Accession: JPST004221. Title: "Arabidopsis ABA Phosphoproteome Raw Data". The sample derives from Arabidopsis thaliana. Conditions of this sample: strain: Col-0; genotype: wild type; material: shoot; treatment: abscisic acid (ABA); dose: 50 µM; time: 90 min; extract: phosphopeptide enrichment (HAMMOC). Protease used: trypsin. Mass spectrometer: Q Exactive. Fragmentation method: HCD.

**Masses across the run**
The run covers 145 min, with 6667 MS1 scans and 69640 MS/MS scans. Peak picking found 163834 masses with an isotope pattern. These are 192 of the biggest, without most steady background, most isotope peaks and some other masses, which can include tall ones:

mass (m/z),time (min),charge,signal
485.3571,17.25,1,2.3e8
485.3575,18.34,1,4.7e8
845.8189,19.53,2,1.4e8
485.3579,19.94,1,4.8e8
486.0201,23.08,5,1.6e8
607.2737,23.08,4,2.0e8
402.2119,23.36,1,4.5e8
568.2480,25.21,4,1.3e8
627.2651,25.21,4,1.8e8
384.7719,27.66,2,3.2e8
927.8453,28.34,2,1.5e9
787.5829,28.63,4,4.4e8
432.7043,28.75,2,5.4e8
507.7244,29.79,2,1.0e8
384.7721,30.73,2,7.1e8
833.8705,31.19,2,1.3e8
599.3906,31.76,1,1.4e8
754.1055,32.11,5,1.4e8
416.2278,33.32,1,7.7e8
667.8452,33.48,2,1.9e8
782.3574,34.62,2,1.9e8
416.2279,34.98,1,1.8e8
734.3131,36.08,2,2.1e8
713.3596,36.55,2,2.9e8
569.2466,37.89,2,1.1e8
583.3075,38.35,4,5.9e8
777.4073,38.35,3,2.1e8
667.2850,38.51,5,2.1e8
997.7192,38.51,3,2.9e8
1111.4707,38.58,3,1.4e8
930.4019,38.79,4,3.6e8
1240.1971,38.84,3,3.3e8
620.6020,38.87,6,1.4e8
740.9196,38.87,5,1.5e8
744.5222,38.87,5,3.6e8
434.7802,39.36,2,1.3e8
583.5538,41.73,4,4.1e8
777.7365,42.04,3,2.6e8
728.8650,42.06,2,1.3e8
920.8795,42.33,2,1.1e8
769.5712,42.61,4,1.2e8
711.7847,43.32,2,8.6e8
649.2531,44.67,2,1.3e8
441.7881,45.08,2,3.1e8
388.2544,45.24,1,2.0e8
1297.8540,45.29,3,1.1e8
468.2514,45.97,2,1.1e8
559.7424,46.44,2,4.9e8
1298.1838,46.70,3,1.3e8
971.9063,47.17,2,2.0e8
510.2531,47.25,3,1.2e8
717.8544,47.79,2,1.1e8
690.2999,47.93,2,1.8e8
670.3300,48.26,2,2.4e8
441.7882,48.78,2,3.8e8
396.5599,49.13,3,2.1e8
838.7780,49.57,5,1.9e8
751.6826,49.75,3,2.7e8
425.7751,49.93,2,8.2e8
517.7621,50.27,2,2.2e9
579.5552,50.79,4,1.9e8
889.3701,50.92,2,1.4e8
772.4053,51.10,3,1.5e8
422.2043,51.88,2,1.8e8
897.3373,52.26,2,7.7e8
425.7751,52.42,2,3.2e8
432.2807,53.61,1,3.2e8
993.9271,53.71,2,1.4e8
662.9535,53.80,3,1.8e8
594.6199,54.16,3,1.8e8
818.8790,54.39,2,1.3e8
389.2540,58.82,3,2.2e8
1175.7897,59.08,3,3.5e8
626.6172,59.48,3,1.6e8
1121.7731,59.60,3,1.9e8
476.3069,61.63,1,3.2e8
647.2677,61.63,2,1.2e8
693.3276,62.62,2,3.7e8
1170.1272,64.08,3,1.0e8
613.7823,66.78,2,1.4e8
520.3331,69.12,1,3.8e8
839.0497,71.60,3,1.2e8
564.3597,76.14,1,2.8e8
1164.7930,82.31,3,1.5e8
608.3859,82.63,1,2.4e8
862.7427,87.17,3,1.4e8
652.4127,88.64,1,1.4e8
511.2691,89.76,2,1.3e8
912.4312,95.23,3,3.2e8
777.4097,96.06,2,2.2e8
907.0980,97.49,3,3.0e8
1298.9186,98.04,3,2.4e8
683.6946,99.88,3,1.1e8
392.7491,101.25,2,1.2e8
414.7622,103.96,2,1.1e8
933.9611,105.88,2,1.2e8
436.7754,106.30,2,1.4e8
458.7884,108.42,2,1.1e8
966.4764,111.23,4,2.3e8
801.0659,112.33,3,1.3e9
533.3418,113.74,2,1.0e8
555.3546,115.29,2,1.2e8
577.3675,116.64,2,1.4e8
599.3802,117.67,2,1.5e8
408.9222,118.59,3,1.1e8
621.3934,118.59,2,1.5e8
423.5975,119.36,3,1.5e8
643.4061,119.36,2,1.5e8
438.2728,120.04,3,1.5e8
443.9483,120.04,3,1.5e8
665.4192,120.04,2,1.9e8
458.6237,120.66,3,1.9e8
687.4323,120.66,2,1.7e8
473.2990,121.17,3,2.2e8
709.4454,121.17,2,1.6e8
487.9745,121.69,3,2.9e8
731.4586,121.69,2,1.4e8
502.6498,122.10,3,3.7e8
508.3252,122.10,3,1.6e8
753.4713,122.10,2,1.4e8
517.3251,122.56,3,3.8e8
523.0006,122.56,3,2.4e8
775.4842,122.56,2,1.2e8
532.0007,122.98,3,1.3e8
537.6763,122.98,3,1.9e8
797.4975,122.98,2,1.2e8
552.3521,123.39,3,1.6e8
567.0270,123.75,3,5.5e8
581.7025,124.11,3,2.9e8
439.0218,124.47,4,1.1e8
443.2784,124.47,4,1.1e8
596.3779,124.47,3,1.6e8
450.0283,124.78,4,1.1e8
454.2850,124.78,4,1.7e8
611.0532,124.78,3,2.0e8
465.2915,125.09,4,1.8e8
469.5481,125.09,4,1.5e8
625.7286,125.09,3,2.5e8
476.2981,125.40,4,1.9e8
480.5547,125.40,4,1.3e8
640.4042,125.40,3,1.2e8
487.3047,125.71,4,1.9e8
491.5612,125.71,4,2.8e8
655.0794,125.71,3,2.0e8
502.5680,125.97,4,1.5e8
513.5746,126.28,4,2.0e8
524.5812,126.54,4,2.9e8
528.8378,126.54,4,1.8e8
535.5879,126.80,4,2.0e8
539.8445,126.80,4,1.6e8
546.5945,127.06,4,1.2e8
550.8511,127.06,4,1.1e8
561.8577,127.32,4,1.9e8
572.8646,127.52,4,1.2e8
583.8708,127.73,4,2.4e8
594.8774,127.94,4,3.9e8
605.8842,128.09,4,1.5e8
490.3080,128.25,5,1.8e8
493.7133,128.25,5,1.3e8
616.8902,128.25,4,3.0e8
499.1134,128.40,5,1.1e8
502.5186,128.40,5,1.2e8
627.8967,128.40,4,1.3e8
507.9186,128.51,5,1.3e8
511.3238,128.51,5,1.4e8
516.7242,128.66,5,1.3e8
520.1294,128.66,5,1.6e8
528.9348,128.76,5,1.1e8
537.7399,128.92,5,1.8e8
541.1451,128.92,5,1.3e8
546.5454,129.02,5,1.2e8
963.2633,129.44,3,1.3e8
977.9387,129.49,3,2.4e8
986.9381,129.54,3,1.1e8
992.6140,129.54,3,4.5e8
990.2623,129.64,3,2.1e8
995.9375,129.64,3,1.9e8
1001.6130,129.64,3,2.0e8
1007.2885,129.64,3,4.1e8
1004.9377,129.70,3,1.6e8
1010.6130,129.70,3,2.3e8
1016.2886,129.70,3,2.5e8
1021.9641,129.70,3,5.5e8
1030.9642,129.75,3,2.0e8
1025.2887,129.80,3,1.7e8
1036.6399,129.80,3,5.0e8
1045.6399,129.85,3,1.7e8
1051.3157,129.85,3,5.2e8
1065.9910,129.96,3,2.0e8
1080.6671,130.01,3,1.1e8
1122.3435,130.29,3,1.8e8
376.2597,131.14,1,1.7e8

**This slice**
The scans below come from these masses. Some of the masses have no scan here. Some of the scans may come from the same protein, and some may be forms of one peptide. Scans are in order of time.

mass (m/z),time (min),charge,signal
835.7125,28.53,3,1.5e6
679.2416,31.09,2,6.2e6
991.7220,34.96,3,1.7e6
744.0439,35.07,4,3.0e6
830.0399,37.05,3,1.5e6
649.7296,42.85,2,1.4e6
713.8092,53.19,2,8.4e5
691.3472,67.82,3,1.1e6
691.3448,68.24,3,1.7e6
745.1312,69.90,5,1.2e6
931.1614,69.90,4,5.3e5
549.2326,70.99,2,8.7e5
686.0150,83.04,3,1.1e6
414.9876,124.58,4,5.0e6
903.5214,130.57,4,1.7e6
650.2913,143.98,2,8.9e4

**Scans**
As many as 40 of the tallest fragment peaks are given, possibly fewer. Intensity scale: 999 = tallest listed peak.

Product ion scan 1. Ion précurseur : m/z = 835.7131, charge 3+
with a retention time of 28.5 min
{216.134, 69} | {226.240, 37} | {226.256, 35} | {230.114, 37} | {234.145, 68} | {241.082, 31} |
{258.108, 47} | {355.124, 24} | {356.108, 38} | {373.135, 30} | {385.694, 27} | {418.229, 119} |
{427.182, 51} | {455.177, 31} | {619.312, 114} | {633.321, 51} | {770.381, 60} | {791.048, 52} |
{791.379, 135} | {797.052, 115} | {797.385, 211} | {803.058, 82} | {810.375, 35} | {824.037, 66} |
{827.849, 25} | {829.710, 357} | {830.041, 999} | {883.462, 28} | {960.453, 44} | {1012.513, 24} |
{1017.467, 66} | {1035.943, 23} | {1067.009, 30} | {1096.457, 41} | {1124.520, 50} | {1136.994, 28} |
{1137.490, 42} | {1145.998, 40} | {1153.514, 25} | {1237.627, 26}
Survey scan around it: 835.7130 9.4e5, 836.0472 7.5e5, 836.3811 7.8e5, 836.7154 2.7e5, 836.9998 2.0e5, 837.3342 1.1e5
Putative peptide: QEDVNSNVKSS(ph)PQEIHSQPSSK
ID confidence: 80%
Also possible: QEDVNSNVKS(ph)SPQEIHSQPSSK, probability 15%
These differ only in where the modification sits.
Source protein: Double-stranded RNA-binding protein 4 (DBR4, Q8H1D4)
Fragment matches for the first candidate:
216.134	y2-H2O
230.114	a2
234.145	y2
241.082	b2-NH3
258.108	b2
355.124	b3-H2O
356.108	b3-NH3
373.135	b3
385.694	y7 2+
418.229	y4
455.177	b4-NH3
619.312	y11 2+
633.321	y6
770.381	y7
803.058	prec-H3PO4 3+
810.375	y14 2+
829.710	prec-H2O 3+
830.041	prec-NH3 3+
883.462	y8
960.453	y17 2+
1012.513	y9
1017.467	y18 2+
1035.943	b18-NH3 2+
1067.009	y19 2+
1124.520	y20 2+
1237.627	y11

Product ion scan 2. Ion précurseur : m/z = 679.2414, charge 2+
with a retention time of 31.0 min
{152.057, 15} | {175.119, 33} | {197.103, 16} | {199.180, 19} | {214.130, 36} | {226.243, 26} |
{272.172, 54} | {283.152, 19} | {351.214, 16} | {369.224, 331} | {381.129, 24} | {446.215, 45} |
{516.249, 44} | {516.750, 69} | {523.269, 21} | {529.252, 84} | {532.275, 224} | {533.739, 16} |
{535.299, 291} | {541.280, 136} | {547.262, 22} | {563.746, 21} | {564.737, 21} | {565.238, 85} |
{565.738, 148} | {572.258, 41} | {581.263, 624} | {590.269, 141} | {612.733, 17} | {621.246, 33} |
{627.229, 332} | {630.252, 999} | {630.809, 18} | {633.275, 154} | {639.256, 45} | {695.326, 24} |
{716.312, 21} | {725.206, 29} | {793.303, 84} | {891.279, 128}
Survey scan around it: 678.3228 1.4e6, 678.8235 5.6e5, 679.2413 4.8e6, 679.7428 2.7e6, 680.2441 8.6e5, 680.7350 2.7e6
Putative peptide: GRS(ph)YT(ph)PS(ph)PPR
ID confidence: 99%
Source protein: Serine/arginine-rich SC35-like splicing factor SCL33 (SCL33, Q9SEU4) (or a close relative)
Fragment matches:
175.119	y1
197.103	b2-NH3
214.130	b2
272.172	y2
283.152	b3-H3PO4
351.214	y3-H2O
369.224	y3
381.129	b3
446.215	b4-H3PO4
535.299	y5-H3PO4
627.229	b5-H3PO4
630.252	prec-H3PO4 2+
633.275	y5
716.312	y6-H3PO4
725.206	b5
891.279	b7-H3PO4

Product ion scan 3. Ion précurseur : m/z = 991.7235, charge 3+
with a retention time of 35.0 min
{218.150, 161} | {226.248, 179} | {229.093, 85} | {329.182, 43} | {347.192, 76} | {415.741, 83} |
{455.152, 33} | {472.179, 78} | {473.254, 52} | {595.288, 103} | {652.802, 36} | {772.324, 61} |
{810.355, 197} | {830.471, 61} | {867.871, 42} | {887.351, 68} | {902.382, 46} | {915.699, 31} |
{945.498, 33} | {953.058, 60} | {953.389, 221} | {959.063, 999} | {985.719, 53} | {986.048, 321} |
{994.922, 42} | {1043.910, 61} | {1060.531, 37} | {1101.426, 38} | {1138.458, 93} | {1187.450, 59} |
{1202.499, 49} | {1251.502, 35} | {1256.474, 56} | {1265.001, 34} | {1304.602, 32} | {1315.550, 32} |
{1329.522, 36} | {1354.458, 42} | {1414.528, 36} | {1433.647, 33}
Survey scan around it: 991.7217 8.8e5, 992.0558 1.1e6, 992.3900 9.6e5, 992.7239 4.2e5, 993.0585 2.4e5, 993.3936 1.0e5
Putative peptide: NNNEKGDDANS(ph)DGEEDEDDLRVDEAK
ID confidence: 99%
Source protein: Pre-mRNA-splicing factor SLU7-A (SMP1, Q9SHY8)
Fragment matches:
218.150	y2
229.093	b2
329.182	y3-H2O
347.192	y3
415.741	y7 2+
455.152	b4-NH3
472.179	b4
473.254	y8 2+
595.288	y10 2+
652.802	y11 2+
772.324	b7
810.355	y14 2+
830.471	y7
867.871	y15 2+
887.351	b8
902.382	y16-H3PO4 2+
915.699	y24 3+
945.498	y8
959.063	prec-H3PO4 3+
985.719	prec-H2O 3+
986.048	prec-NH3 3+
994.922	y18-H3PO4 2+
1043.910	y18 2+
1060.531	y9
1101.426	y19 2+
1138.458	y21-H3PO4 2+
1187.450	y21 2+
1202.499	y22-H3PO4 2+
1251.502	y22 2+
1256.474	b22 2+
1265.001	b23-H3PO4 2+
1304.602	y11
1329.522	b24-H3PO4 2+
1354.458	b12
1433.647	y12

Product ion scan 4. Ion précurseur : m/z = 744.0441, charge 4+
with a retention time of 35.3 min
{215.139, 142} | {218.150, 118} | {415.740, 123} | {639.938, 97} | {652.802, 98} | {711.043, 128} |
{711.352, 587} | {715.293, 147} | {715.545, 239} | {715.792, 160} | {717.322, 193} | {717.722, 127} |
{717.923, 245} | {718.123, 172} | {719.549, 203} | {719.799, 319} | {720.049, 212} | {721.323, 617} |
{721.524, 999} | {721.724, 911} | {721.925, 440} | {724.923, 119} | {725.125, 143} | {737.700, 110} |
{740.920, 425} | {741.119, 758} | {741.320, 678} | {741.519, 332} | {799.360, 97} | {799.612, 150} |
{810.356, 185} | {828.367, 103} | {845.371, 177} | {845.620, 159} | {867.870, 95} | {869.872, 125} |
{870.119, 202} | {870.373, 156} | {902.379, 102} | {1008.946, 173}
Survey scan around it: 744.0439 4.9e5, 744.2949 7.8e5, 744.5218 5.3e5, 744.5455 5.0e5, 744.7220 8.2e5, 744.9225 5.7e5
Same neutral mass as scan 3, at another charge and at about the same time. Shared peaks include that scan's y2, y7 2+, y11 2+, y14 2+ and y15 2+.
Putative peptide: NNNEKGDDANS(ph)DGEEDEDDLRVDEAK
ID confidence: 90%
Source protein: Pre-mRNA-splicing factor SLU7-A (SMP1, Q9SHY8)
Fragment matches:
218.150	y2
415.740	y7 2+
652.802	y11 2+
717.322	y12 2+
719.549	prec-H3PO4 4+
719.799	prec-H3PO4 4+ isotope
720.049	prec-H3PO4 4+ 2nd isotope
810.356	y14 2+
867.870	y15 2+
902.379	y16-H3PO4 2+

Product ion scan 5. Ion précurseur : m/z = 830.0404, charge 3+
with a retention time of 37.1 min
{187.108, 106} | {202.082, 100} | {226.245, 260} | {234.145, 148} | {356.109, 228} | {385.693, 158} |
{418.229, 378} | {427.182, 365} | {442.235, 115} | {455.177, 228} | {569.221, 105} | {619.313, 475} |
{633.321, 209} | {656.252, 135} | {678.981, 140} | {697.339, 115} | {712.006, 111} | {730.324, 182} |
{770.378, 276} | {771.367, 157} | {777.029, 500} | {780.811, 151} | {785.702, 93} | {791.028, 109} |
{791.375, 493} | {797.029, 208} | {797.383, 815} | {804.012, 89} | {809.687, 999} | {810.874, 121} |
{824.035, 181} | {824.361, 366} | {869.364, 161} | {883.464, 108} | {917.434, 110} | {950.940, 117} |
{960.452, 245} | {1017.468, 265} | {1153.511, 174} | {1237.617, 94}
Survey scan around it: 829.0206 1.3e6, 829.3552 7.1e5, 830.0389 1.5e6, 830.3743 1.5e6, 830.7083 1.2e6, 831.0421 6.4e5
Putative peptide: (pyro)-QEDVNSNVKSS(ph)PQEIHSQPSSK
ID confidence: 65%
Also possible: (pyro)-QEDVNSNVKS(ph)SPQEIHSQPSSK, probability 30%
These differ only in where the modification sits.
Source protein: Double-stranded RNA-binding protein 4 (DBR4, Q8H1D4)
Fragment matches for the first candidate:
202.082	internal NS
234.145	y2
356.109	b3
385.693	y7 2+
418.229	y4
427.182	a4
442.235	y8 2+
455.177	b4
569.221	b5
619.313	y11 2+
633.321	y6
656.252	b6
697.339	y13-H3PO4 2+
770.378	y7
797.383	prec-H3PO4 3+
810.874	b15-H3PO4 2+
824.035	prec-H2O 3+
824.361	prec-NH3 3+
869.364	b8
883.464	y8
960.452	y17 2+
1017.468	y18 2+
1153.511	b11-H3PO4
1237.617	y11

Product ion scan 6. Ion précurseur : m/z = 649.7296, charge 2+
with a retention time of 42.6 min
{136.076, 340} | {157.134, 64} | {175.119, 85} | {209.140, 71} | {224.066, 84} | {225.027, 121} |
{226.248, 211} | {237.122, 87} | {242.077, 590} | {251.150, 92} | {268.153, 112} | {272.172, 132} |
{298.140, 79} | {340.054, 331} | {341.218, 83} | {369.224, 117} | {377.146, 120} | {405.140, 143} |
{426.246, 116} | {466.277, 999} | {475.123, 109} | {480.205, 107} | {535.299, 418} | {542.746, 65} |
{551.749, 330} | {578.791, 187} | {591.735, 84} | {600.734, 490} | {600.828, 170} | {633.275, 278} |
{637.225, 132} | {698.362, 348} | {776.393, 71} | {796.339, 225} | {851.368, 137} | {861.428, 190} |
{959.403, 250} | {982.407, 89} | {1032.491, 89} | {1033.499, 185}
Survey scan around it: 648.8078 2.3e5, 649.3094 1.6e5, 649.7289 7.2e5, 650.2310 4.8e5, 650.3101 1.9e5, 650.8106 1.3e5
Putative peptide: S(ph)GDYYS(ph)PPPR
ID confidence: 99%
Source protein: Serine/arginine-rich SC35-like splicing factor SCL33 (SCL33, Q9SEU4)
Fragment matches:
136.076	Y immonium
175.119	y1
225.027	b2
242.077	b3-H3PO4
268.153	y5-H3PO4 2+
272.172	y2
340.054	b3
369.224	y3
405.140	b4-H3PO4
466.277	y4
480.205	y7 2+
535.299	y5-H3PO4
600.734	prec-H3PO4 2+
633.275	y5
698.362	y6-H3PO4
796.339	y6
861.428	y7-H3PO4
959.403	y7

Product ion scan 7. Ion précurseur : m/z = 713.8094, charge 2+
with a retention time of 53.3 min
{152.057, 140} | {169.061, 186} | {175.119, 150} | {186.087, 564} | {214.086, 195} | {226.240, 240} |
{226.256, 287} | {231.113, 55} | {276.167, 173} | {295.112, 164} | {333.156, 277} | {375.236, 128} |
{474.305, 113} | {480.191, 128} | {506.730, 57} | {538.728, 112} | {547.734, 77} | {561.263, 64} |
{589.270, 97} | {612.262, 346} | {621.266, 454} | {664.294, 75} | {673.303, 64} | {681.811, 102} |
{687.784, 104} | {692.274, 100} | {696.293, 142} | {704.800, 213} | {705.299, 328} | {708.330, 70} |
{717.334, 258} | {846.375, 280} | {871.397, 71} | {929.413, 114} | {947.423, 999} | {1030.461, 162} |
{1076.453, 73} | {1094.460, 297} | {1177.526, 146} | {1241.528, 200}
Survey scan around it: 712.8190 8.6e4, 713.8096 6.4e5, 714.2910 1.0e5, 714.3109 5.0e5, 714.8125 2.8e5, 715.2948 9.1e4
Putative peptide: GQFM(ox)TEY(ph)VVTR
ID confidence: 99%
Source protein: Mitogen-activated protein kinase 1 (MPK1, Q39021) (or a close relative)
Fragment matches:
169.061	b2-NH3
175.119	y1
186.087	b2
276.167	y2
295.112	internal FM(ox)
333.156	b3
375.236	y3
474.305	y4
480.191	b4
538.728	y8-H2O 2+
547.734	y8 2+
589.270	y9-CH4SO 2+
612.262	y9-H2O 2+
621.266	y9 2+
681.811	prec-CH4SO 2+
692.274	b6-H2O
704.800	prec-H2O 2+
705.299	prec-NH3 2+
717.334	y5
846.375	y6
929.413	y7-H2O
947.423	y7
1030.461	y8-CH4SO
1076.453	y8-H2O
1094.460	y8
1177.526	y9-CH4SO
1241.528	y9

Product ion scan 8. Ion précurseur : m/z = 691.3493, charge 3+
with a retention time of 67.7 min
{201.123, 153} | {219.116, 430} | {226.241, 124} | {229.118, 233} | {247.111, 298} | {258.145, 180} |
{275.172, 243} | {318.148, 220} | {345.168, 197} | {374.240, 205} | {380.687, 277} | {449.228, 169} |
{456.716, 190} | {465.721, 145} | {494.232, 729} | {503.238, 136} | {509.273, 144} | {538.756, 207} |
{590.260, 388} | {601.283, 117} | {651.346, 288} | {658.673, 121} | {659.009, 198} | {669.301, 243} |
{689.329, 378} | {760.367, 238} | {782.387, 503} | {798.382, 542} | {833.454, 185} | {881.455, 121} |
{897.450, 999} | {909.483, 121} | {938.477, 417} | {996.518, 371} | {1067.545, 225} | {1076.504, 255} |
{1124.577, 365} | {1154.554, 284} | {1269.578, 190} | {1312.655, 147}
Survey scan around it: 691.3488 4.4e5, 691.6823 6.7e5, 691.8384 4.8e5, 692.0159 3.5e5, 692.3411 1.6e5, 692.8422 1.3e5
Putative peptide: M(ox)VASGQVASTGAVVM(ox)NYVQK
ID confidence: 90%
Source protein: Mitochondrial import receptor subunit TOM40-1 (TOM40-1, Q9LHE5)
Fragment matches:
219.116	a2
247.111	b2
258.145	y2-NH3
275.172	y2
318.148	b3
374.240	y3
449.228	y7 2+
590.260	b6
651.346	y5
689.329	b7
760.367	b8
798.382	y6
833.454	y7-CH4SO
897.450	y7
996.518	y8
1076.504	b12
1124.577	y10
1312.655	y12
Probably mixed in: IDSEGVLC(cam)GASFK (2+, m/z 691.84): b2 229.118, y5 509.273, b6 601.283, y6 669.301, y7 782.387, y8 881.455, y9 938.477, y11 1154.554, y12 1269.578

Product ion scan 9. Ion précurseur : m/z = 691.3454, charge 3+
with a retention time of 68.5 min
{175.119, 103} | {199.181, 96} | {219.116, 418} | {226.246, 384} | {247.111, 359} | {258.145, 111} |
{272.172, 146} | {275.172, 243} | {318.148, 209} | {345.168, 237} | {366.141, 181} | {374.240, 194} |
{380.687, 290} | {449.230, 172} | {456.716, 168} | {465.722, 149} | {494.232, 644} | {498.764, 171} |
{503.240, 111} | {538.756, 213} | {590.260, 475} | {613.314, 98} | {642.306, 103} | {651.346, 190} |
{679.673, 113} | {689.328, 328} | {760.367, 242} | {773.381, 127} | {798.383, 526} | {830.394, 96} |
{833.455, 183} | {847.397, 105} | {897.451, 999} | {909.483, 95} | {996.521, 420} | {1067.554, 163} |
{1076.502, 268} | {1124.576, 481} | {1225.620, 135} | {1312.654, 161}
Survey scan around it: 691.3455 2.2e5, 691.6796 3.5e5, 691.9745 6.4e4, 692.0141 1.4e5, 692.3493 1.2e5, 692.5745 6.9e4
Same precursor as scan 8. Recurring here: that scan's y3, y5, y6, y7, y7 2+, y8, y10 and y12.
Putative peptide: M(ox)VASGQVASTGAVVM(ox)NYVQK
ID confidence: 99%
Source protein: Mitochondrial import receptor subunit TOM40-1 (TOM40-1, Q9LHE5)
Fragment matches:
219.116	a2
247.111	b2
258.145	y2-NH3
275.172	y2
318.148	b3
374.240	y3
449.230	y7 2+
498.764	y8 2+
590.260	b6
613.314	y11 2+
651.346	y5
689.328	b7
760.367	b8
798.383	y6
833.455	y7-CH4SO
847.397	b9
897.451	y7
996.521	y8
1067.554	y9
1076.502	b12
1124.576	y10
1225.620	y11
1312.654	y12

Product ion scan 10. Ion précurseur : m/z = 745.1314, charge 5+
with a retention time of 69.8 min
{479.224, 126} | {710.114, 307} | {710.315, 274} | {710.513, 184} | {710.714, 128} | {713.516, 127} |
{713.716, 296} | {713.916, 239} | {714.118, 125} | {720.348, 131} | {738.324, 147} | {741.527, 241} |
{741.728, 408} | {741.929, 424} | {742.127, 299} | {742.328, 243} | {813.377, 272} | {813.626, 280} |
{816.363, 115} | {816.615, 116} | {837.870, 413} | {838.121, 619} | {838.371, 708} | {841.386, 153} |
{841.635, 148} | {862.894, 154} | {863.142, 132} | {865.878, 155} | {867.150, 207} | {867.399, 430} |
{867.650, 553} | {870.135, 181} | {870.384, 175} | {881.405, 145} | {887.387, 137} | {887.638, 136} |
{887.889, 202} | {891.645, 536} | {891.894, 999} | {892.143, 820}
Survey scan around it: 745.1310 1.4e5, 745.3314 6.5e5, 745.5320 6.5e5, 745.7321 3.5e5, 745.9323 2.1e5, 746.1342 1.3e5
Putative peptide: SASQSYNHSGQFNNNLIHSLSFNHHQS(ph)DVTDR
ID confidence: 25%
Also possible: SASQSYNHSGQFNNNLIHSLSFNHHQSDVT(ph)DR, probability 10%; SASQSYNHSGQFNNNLIHSLS(ph)FNHHQSDVTDR, probability 5%; SASQSYNHSGQFNNNLIHS(ph)LSFNHHQSDVTDR, probability 5%; something else, probability 55%
These differ only in where the modification sits.
Source protein: Oxysterol-binding protein-related protein 1C (ORP1C, Q8L751), if the peptide is right
Fragment matches for the first candidate:
713.516	y30 5+
713.716	y30 5+ isotope
713.916	y30 5+ 2nd isotope
714.118	y30 5+ 3rd isotope
741.527	prec-H2O 5+
741.728	prec-NH3 5+
741.929	prec-NH3 5+ isotope
742.127	prec-NH3 5+ 2nd isotope
742.328	prec-NH3 5+ 3rd isotope
881.405	y15-H3PO4 2+

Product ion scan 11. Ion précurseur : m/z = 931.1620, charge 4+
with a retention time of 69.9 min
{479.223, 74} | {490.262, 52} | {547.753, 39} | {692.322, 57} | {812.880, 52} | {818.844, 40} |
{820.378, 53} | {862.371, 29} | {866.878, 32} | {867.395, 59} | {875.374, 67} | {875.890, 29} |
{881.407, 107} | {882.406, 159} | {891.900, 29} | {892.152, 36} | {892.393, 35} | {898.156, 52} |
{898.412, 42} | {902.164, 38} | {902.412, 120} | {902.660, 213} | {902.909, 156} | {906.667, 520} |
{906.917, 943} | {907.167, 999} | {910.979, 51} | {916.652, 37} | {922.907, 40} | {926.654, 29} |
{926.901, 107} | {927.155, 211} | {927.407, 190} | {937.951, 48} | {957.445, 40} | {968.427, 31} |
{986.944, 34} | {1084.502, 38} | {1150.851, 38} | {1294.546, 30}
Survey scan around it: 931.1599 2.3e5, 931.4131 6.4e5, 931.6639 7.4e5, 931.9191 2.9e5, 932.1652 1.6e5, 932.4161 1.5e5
Putative peptide: SASQSYNHSGQFNNNLIHS(ph)LSFNHHQSDVTDR
ID confidence: 50%
Also possible: SASQSYNHSGQFNNNLIHSLS(ph)FNHHQSDVTDR, probability 40%
These differ only in where the modification sits.
Source protein: Oxysterol-binding protein-related protein 1C (ORP1C, Q8L751)
Fragment matches for the first candidate:
479.223	y8 2+
490.262	y4
547.753	y9 2+
692.322	y6
812.880	y14-H3PO4 2+
818.844	b15 2+
820.378	y7
866.878	b16-NH3 2+
875.374	b8
881.407	y15-H3PO4 2+
906.667	prec-H3PO4 4+
906.917	prec-H3PO4 4+ isotope
907.167	prec-H3PO4 4+ 2nd isotope
926.654	prec-H2O 4+
926.901	prec-NH3 4+
927.155	prec-NH3 4+ isotope
927.407	prec-NH3 4+ 2nd isotope
937.951	y16-H3PO4 2+
957.445	y8
986.944	y16 2+
1294.546	b12

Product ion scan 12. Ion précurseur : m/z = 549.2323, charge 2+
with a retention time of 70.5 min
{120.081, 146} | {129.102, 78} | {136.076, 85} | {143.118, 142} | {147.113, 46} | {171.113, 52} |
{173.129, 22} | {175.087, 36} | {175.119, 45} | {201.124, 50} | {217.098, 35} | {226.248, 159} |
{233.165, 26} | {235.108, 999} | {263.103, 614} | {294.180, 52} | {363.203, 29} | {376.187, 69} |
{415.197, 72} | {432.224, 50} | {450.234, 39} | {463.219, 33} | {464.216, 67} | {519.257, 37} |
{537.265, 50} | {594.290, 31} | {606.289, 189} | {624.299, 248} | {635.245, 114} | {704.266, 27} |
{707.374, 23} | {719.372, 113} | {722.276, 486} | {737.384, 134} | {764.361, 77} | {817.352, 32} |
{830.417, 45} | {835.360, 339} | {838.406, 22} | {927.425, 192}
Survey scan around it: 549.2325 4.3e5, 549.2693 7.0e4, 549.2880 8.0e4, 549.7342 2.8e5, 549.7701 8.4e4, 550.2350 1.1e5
Putative peptide: DFLSSSS(ph)FK
ID confidence: 65%
Also possible: DFLSSS(ph)SFK, probability 25%; DFLSS(ph)SSFK, probability 10%
These differ only in where the modification sits.
Source protein: Oxysterol-binding protein-related protein 1C (ORP1C, Q8L751)
Fragment matches for the first candidate:
120.081	F immonium
129.102	y1-H2O
147.113	y1
173.129	internal LS-CO
201.124	internal LS
235.108	a2
263.103	b2
294.180	y2
363.203	y3-H3PO4
376.187	b3
450.234	y4-H3PO4
463.219	b4
537.265	y5-H3PO4
624.299	y6-H3PO4
635.245	y5
704.266	y6-H2O
722.276	y6
737.384	y7-H3PO4
817.352	y7-H2O
835.360	y7

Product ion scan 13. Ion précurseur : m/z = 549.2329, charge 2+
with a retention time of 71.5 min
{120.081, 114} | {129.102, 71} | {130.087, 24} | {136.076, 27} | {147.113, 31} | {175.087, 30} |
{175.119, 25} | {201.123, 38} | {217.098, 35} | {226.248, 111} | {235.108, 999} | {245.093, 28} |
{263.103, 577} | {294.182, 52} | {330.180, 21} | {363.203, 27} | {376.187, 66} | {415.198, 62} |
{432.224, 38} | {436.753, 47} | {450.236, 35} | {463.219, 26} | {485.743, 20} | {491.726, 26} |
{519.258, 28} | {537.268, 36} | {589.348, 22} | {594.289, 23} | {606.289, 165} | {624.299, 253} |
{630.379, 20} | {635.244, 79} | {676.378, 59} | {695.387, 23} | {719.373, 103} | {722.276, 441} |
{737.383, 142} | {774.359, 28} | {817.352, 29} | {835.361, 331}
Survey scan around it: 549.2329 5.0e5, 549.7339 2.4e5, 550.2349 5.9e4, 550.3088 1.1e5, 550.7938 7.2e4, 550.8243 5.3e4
Putative peptide: DFLSSSS(ph)FK
ID confidence: 60%
Also possible: DFLSSS(ph)SFK, probability 25%; DFLSS(ph)SSFK, probability 15%
These differ only in where the modification sits.
Source protein: Oxysterol-binding protein-related protein 1C (ORP1C, Q8L751)
Fragment matches for the first candidate:
120.081	F immonium
129.102	y1-H2O
130.087	y1-NH3
147.113	y1
201.123	internal LS
235.108	a2
245.093	b2-H2O
263.103	b2
294.182	y2
363.203	y3-H3PO4
376.187	b3
450.236	y4-H3PO4
463.219	b4
537.268	y5-H3PO4
624.299	y6-H3PO4
635.244	y5
722.276	y6
737.383	y7-H3PO4
817.352	y7-H2O
835.361	y7

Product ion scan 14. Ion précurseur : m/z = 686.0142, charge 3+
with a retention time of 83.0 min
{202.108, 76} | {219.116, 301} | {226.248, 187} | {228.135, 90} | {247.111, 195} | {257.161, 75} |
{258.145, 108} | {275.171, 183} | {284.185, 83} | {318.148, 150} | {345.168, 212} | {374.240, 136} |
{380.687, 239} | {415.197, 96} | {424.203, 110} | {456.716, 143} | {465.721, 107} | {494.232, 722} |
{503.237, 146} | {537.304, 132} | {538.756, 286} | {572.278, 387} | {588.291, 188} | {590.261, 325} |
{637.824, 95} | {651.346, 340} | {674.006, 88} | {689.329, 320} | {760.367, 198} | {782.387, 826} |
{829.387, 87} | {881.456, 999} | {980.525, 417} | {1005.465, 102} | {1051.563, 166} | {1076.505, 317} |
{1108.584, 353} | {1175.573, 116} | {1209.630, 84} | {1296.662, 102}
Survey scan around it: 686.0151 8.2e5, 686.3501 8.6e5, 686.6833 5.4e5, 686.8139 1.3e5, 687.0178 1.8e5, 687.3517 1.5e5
Relative to scan 9, this peptide measures about 15.99 Da lighter. Shared peaks include that scan's b3, b6, b7, b8, b12, y2, y3 and y5. Shifted by that mass: that scan's y6 to 782.387, y7 to 881.456, y8 to 980.525, y9 to 1051.563, y10 to 1108.584.
Putative peptide: M(ox)VASGQVASTGAVVMNYVQK
ID confidence: 99%
Source protein: Mitochondrial import receptor subunit TOM40-1 (TOM40-1, Q9LHE5)
Fragment matches:
219.116	a2
228.135	internal QV
247.111	b2
257.161	y2-H2O
258.145	y2-NH3
275.171	y2
318.148	b3
374.240	y3
537.304	y4
590.261	b6
651.346	y5
689.329	b7
760.367	b8
782.387	y6
829.387	b9-H2O
881.456	y7
980.525	y8
1005.465	b11
1051.563	y9
1076.505	b12
1108.584	y10
1175.573	b13
1209.630	y11
1296.662	y12

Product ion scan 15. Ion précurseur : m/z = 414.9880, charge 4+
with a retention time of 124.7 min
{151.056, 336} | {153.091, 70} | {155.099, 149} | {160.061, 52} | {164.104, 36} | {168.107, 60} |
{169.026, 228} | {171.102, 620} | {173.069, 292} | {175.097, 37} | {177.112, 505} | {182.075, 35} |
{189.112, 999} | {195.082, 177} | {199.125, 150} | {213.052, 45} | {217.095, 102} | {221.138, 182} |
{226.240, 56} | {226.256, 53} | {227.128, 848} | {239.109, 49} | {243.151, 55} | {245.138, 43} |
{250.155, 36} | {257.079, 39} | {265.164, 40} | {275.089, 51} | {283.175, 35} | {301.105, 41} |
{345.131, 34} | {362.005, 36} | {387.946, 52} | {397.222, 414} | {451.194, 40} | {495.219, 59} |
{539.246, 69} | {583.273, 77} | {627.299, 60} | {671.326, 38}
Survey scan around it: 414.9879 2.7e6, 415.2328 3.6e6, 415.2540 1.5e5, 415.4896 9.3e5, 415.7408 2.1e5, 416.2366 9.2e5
Putative peptide: unidentified

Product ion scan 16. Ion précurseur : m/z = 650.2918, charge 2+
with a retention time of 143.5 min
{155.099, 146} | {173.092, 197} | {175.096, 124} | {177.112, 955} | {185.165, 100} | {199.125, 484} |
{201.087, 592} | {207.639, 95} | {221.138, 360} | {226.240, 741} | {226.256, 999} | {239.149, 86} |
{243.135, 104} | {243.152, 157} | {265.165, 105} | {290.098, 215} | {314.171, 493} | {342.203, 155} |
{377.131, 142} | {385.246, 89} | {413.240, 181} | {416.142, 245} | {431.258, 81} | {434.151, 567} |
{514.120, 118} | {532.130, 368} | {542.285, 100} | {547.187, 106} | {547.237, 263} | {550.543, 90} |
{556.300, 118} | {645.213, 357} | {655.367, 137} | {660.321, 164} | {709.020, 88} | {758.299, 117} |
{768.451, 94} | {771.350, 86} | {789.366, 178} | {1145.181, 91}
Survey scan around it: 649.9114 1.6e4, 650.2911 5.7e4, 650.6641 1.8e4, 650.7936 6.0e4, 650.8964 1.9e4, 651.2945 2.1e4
Putative peptide: AELVELLGSDSS(ph)
ID confidence: 70%
Also possible: AELVELLGSDS(ph)S, probability 20%; AELVELLGS(ph)DSS, probability 5%
These differ only in where the modification sits.
Source protein: Rho-N domain-containing protein 1, chloroplastic (RHON1, Q94K75)
Fragment matches for the first candidate:
173.092	a2
201.087	b2
243.135	internal EL
290.098	y3-H3PO4
314.171	b3
342.203	internal ELV
377.131	y4-H3PO4
385.246	a4
413.240	b4
434.151	y5-H3PO4
514.120	y5-H2O
532.130	y5
542.285	b5
547.237	y6-H3PO4
645.213	y6
655.367	b6
660.321	y7-H3PO4
758.299	y7
768.451	b7
789.366	y8-H3PO4

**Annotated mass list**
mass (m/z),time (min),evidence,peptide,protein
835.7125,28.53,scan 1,QEDVNSNVKSS(ph)PQEIHSQPSSK (site uncertain),DBR4
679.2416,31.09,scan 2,GRS(ph)YT(ph)PS(ph)PPR,SCL33 (or a close relative)
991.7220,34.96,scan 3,NNNEKGDDANS(ph)DGEEDEDDLRVDEAK,SMP1
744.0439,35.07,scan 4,NNNEKGDDANS(ph)DGEEDEDDLRVDEAK,SMP1
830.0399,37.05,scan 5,(pyro)-QEDVNSNVKSS(ph)PQEIHSQPSSK (site uncertain),DBR4
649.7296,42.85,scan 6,S(ph)GDYYS(ph)PPPR,SCL33
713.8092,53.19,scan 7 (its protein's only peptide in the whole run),GQFM(ox)TEY(ph)VVTR,MPK1 (or a close relative) (rests on one peptide)
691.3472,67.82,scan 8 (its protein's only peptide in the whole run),M(ox)VASGQVASTGAVVM(ox)NYVQK,TOM40-1 (rests on one peptide)
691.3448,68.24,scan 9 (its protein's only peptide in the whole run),M(ox)VASGQVASTGAVVM(ox)NYVQK,TOM40-1 (rests on one peptide)
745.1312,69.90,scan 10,SASQSYNHSGQFNNNLIHSLSFNHHQS(ph)DVTDR (only a guess),"ORP1C, if the peptide is right"
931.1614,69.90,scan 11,SASQSYNHSGQFNNNLIHS(ph)LSFNHHQSDVTDR (site uncertain),ORP1C
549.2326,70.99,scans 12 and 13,DFLSSSS(ph)FK (site uncertain),ORP1C
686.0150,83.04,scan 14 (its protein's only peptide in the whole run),M(ox)VASGQVASTGAVVMNYVQK,TOM40-1 (rests on one peptide)
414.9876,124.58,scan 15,no label,-
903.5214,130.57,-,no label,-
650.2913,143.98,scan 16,AELVELLGSDSS(ph) (site uncertain),RHON1

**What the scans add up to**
- Scans 2 and 6: 2 peptides of Serine/arginine-rich SC35-like splicing factor SCL33 (SCL33, Q9SEU4). These scans cover residues 3-12 and 160-169 of its 287 residues. 1 of the peptides could also come from a close relative.
- Scans 11, 12 and 13: 2 peptides of Oxysterol-binding protein-related protein 1C (ORP1C, Q8L751). These scans cover residues 46-77 and 374-382 of its 814 residues. Scan 10 may belong here too.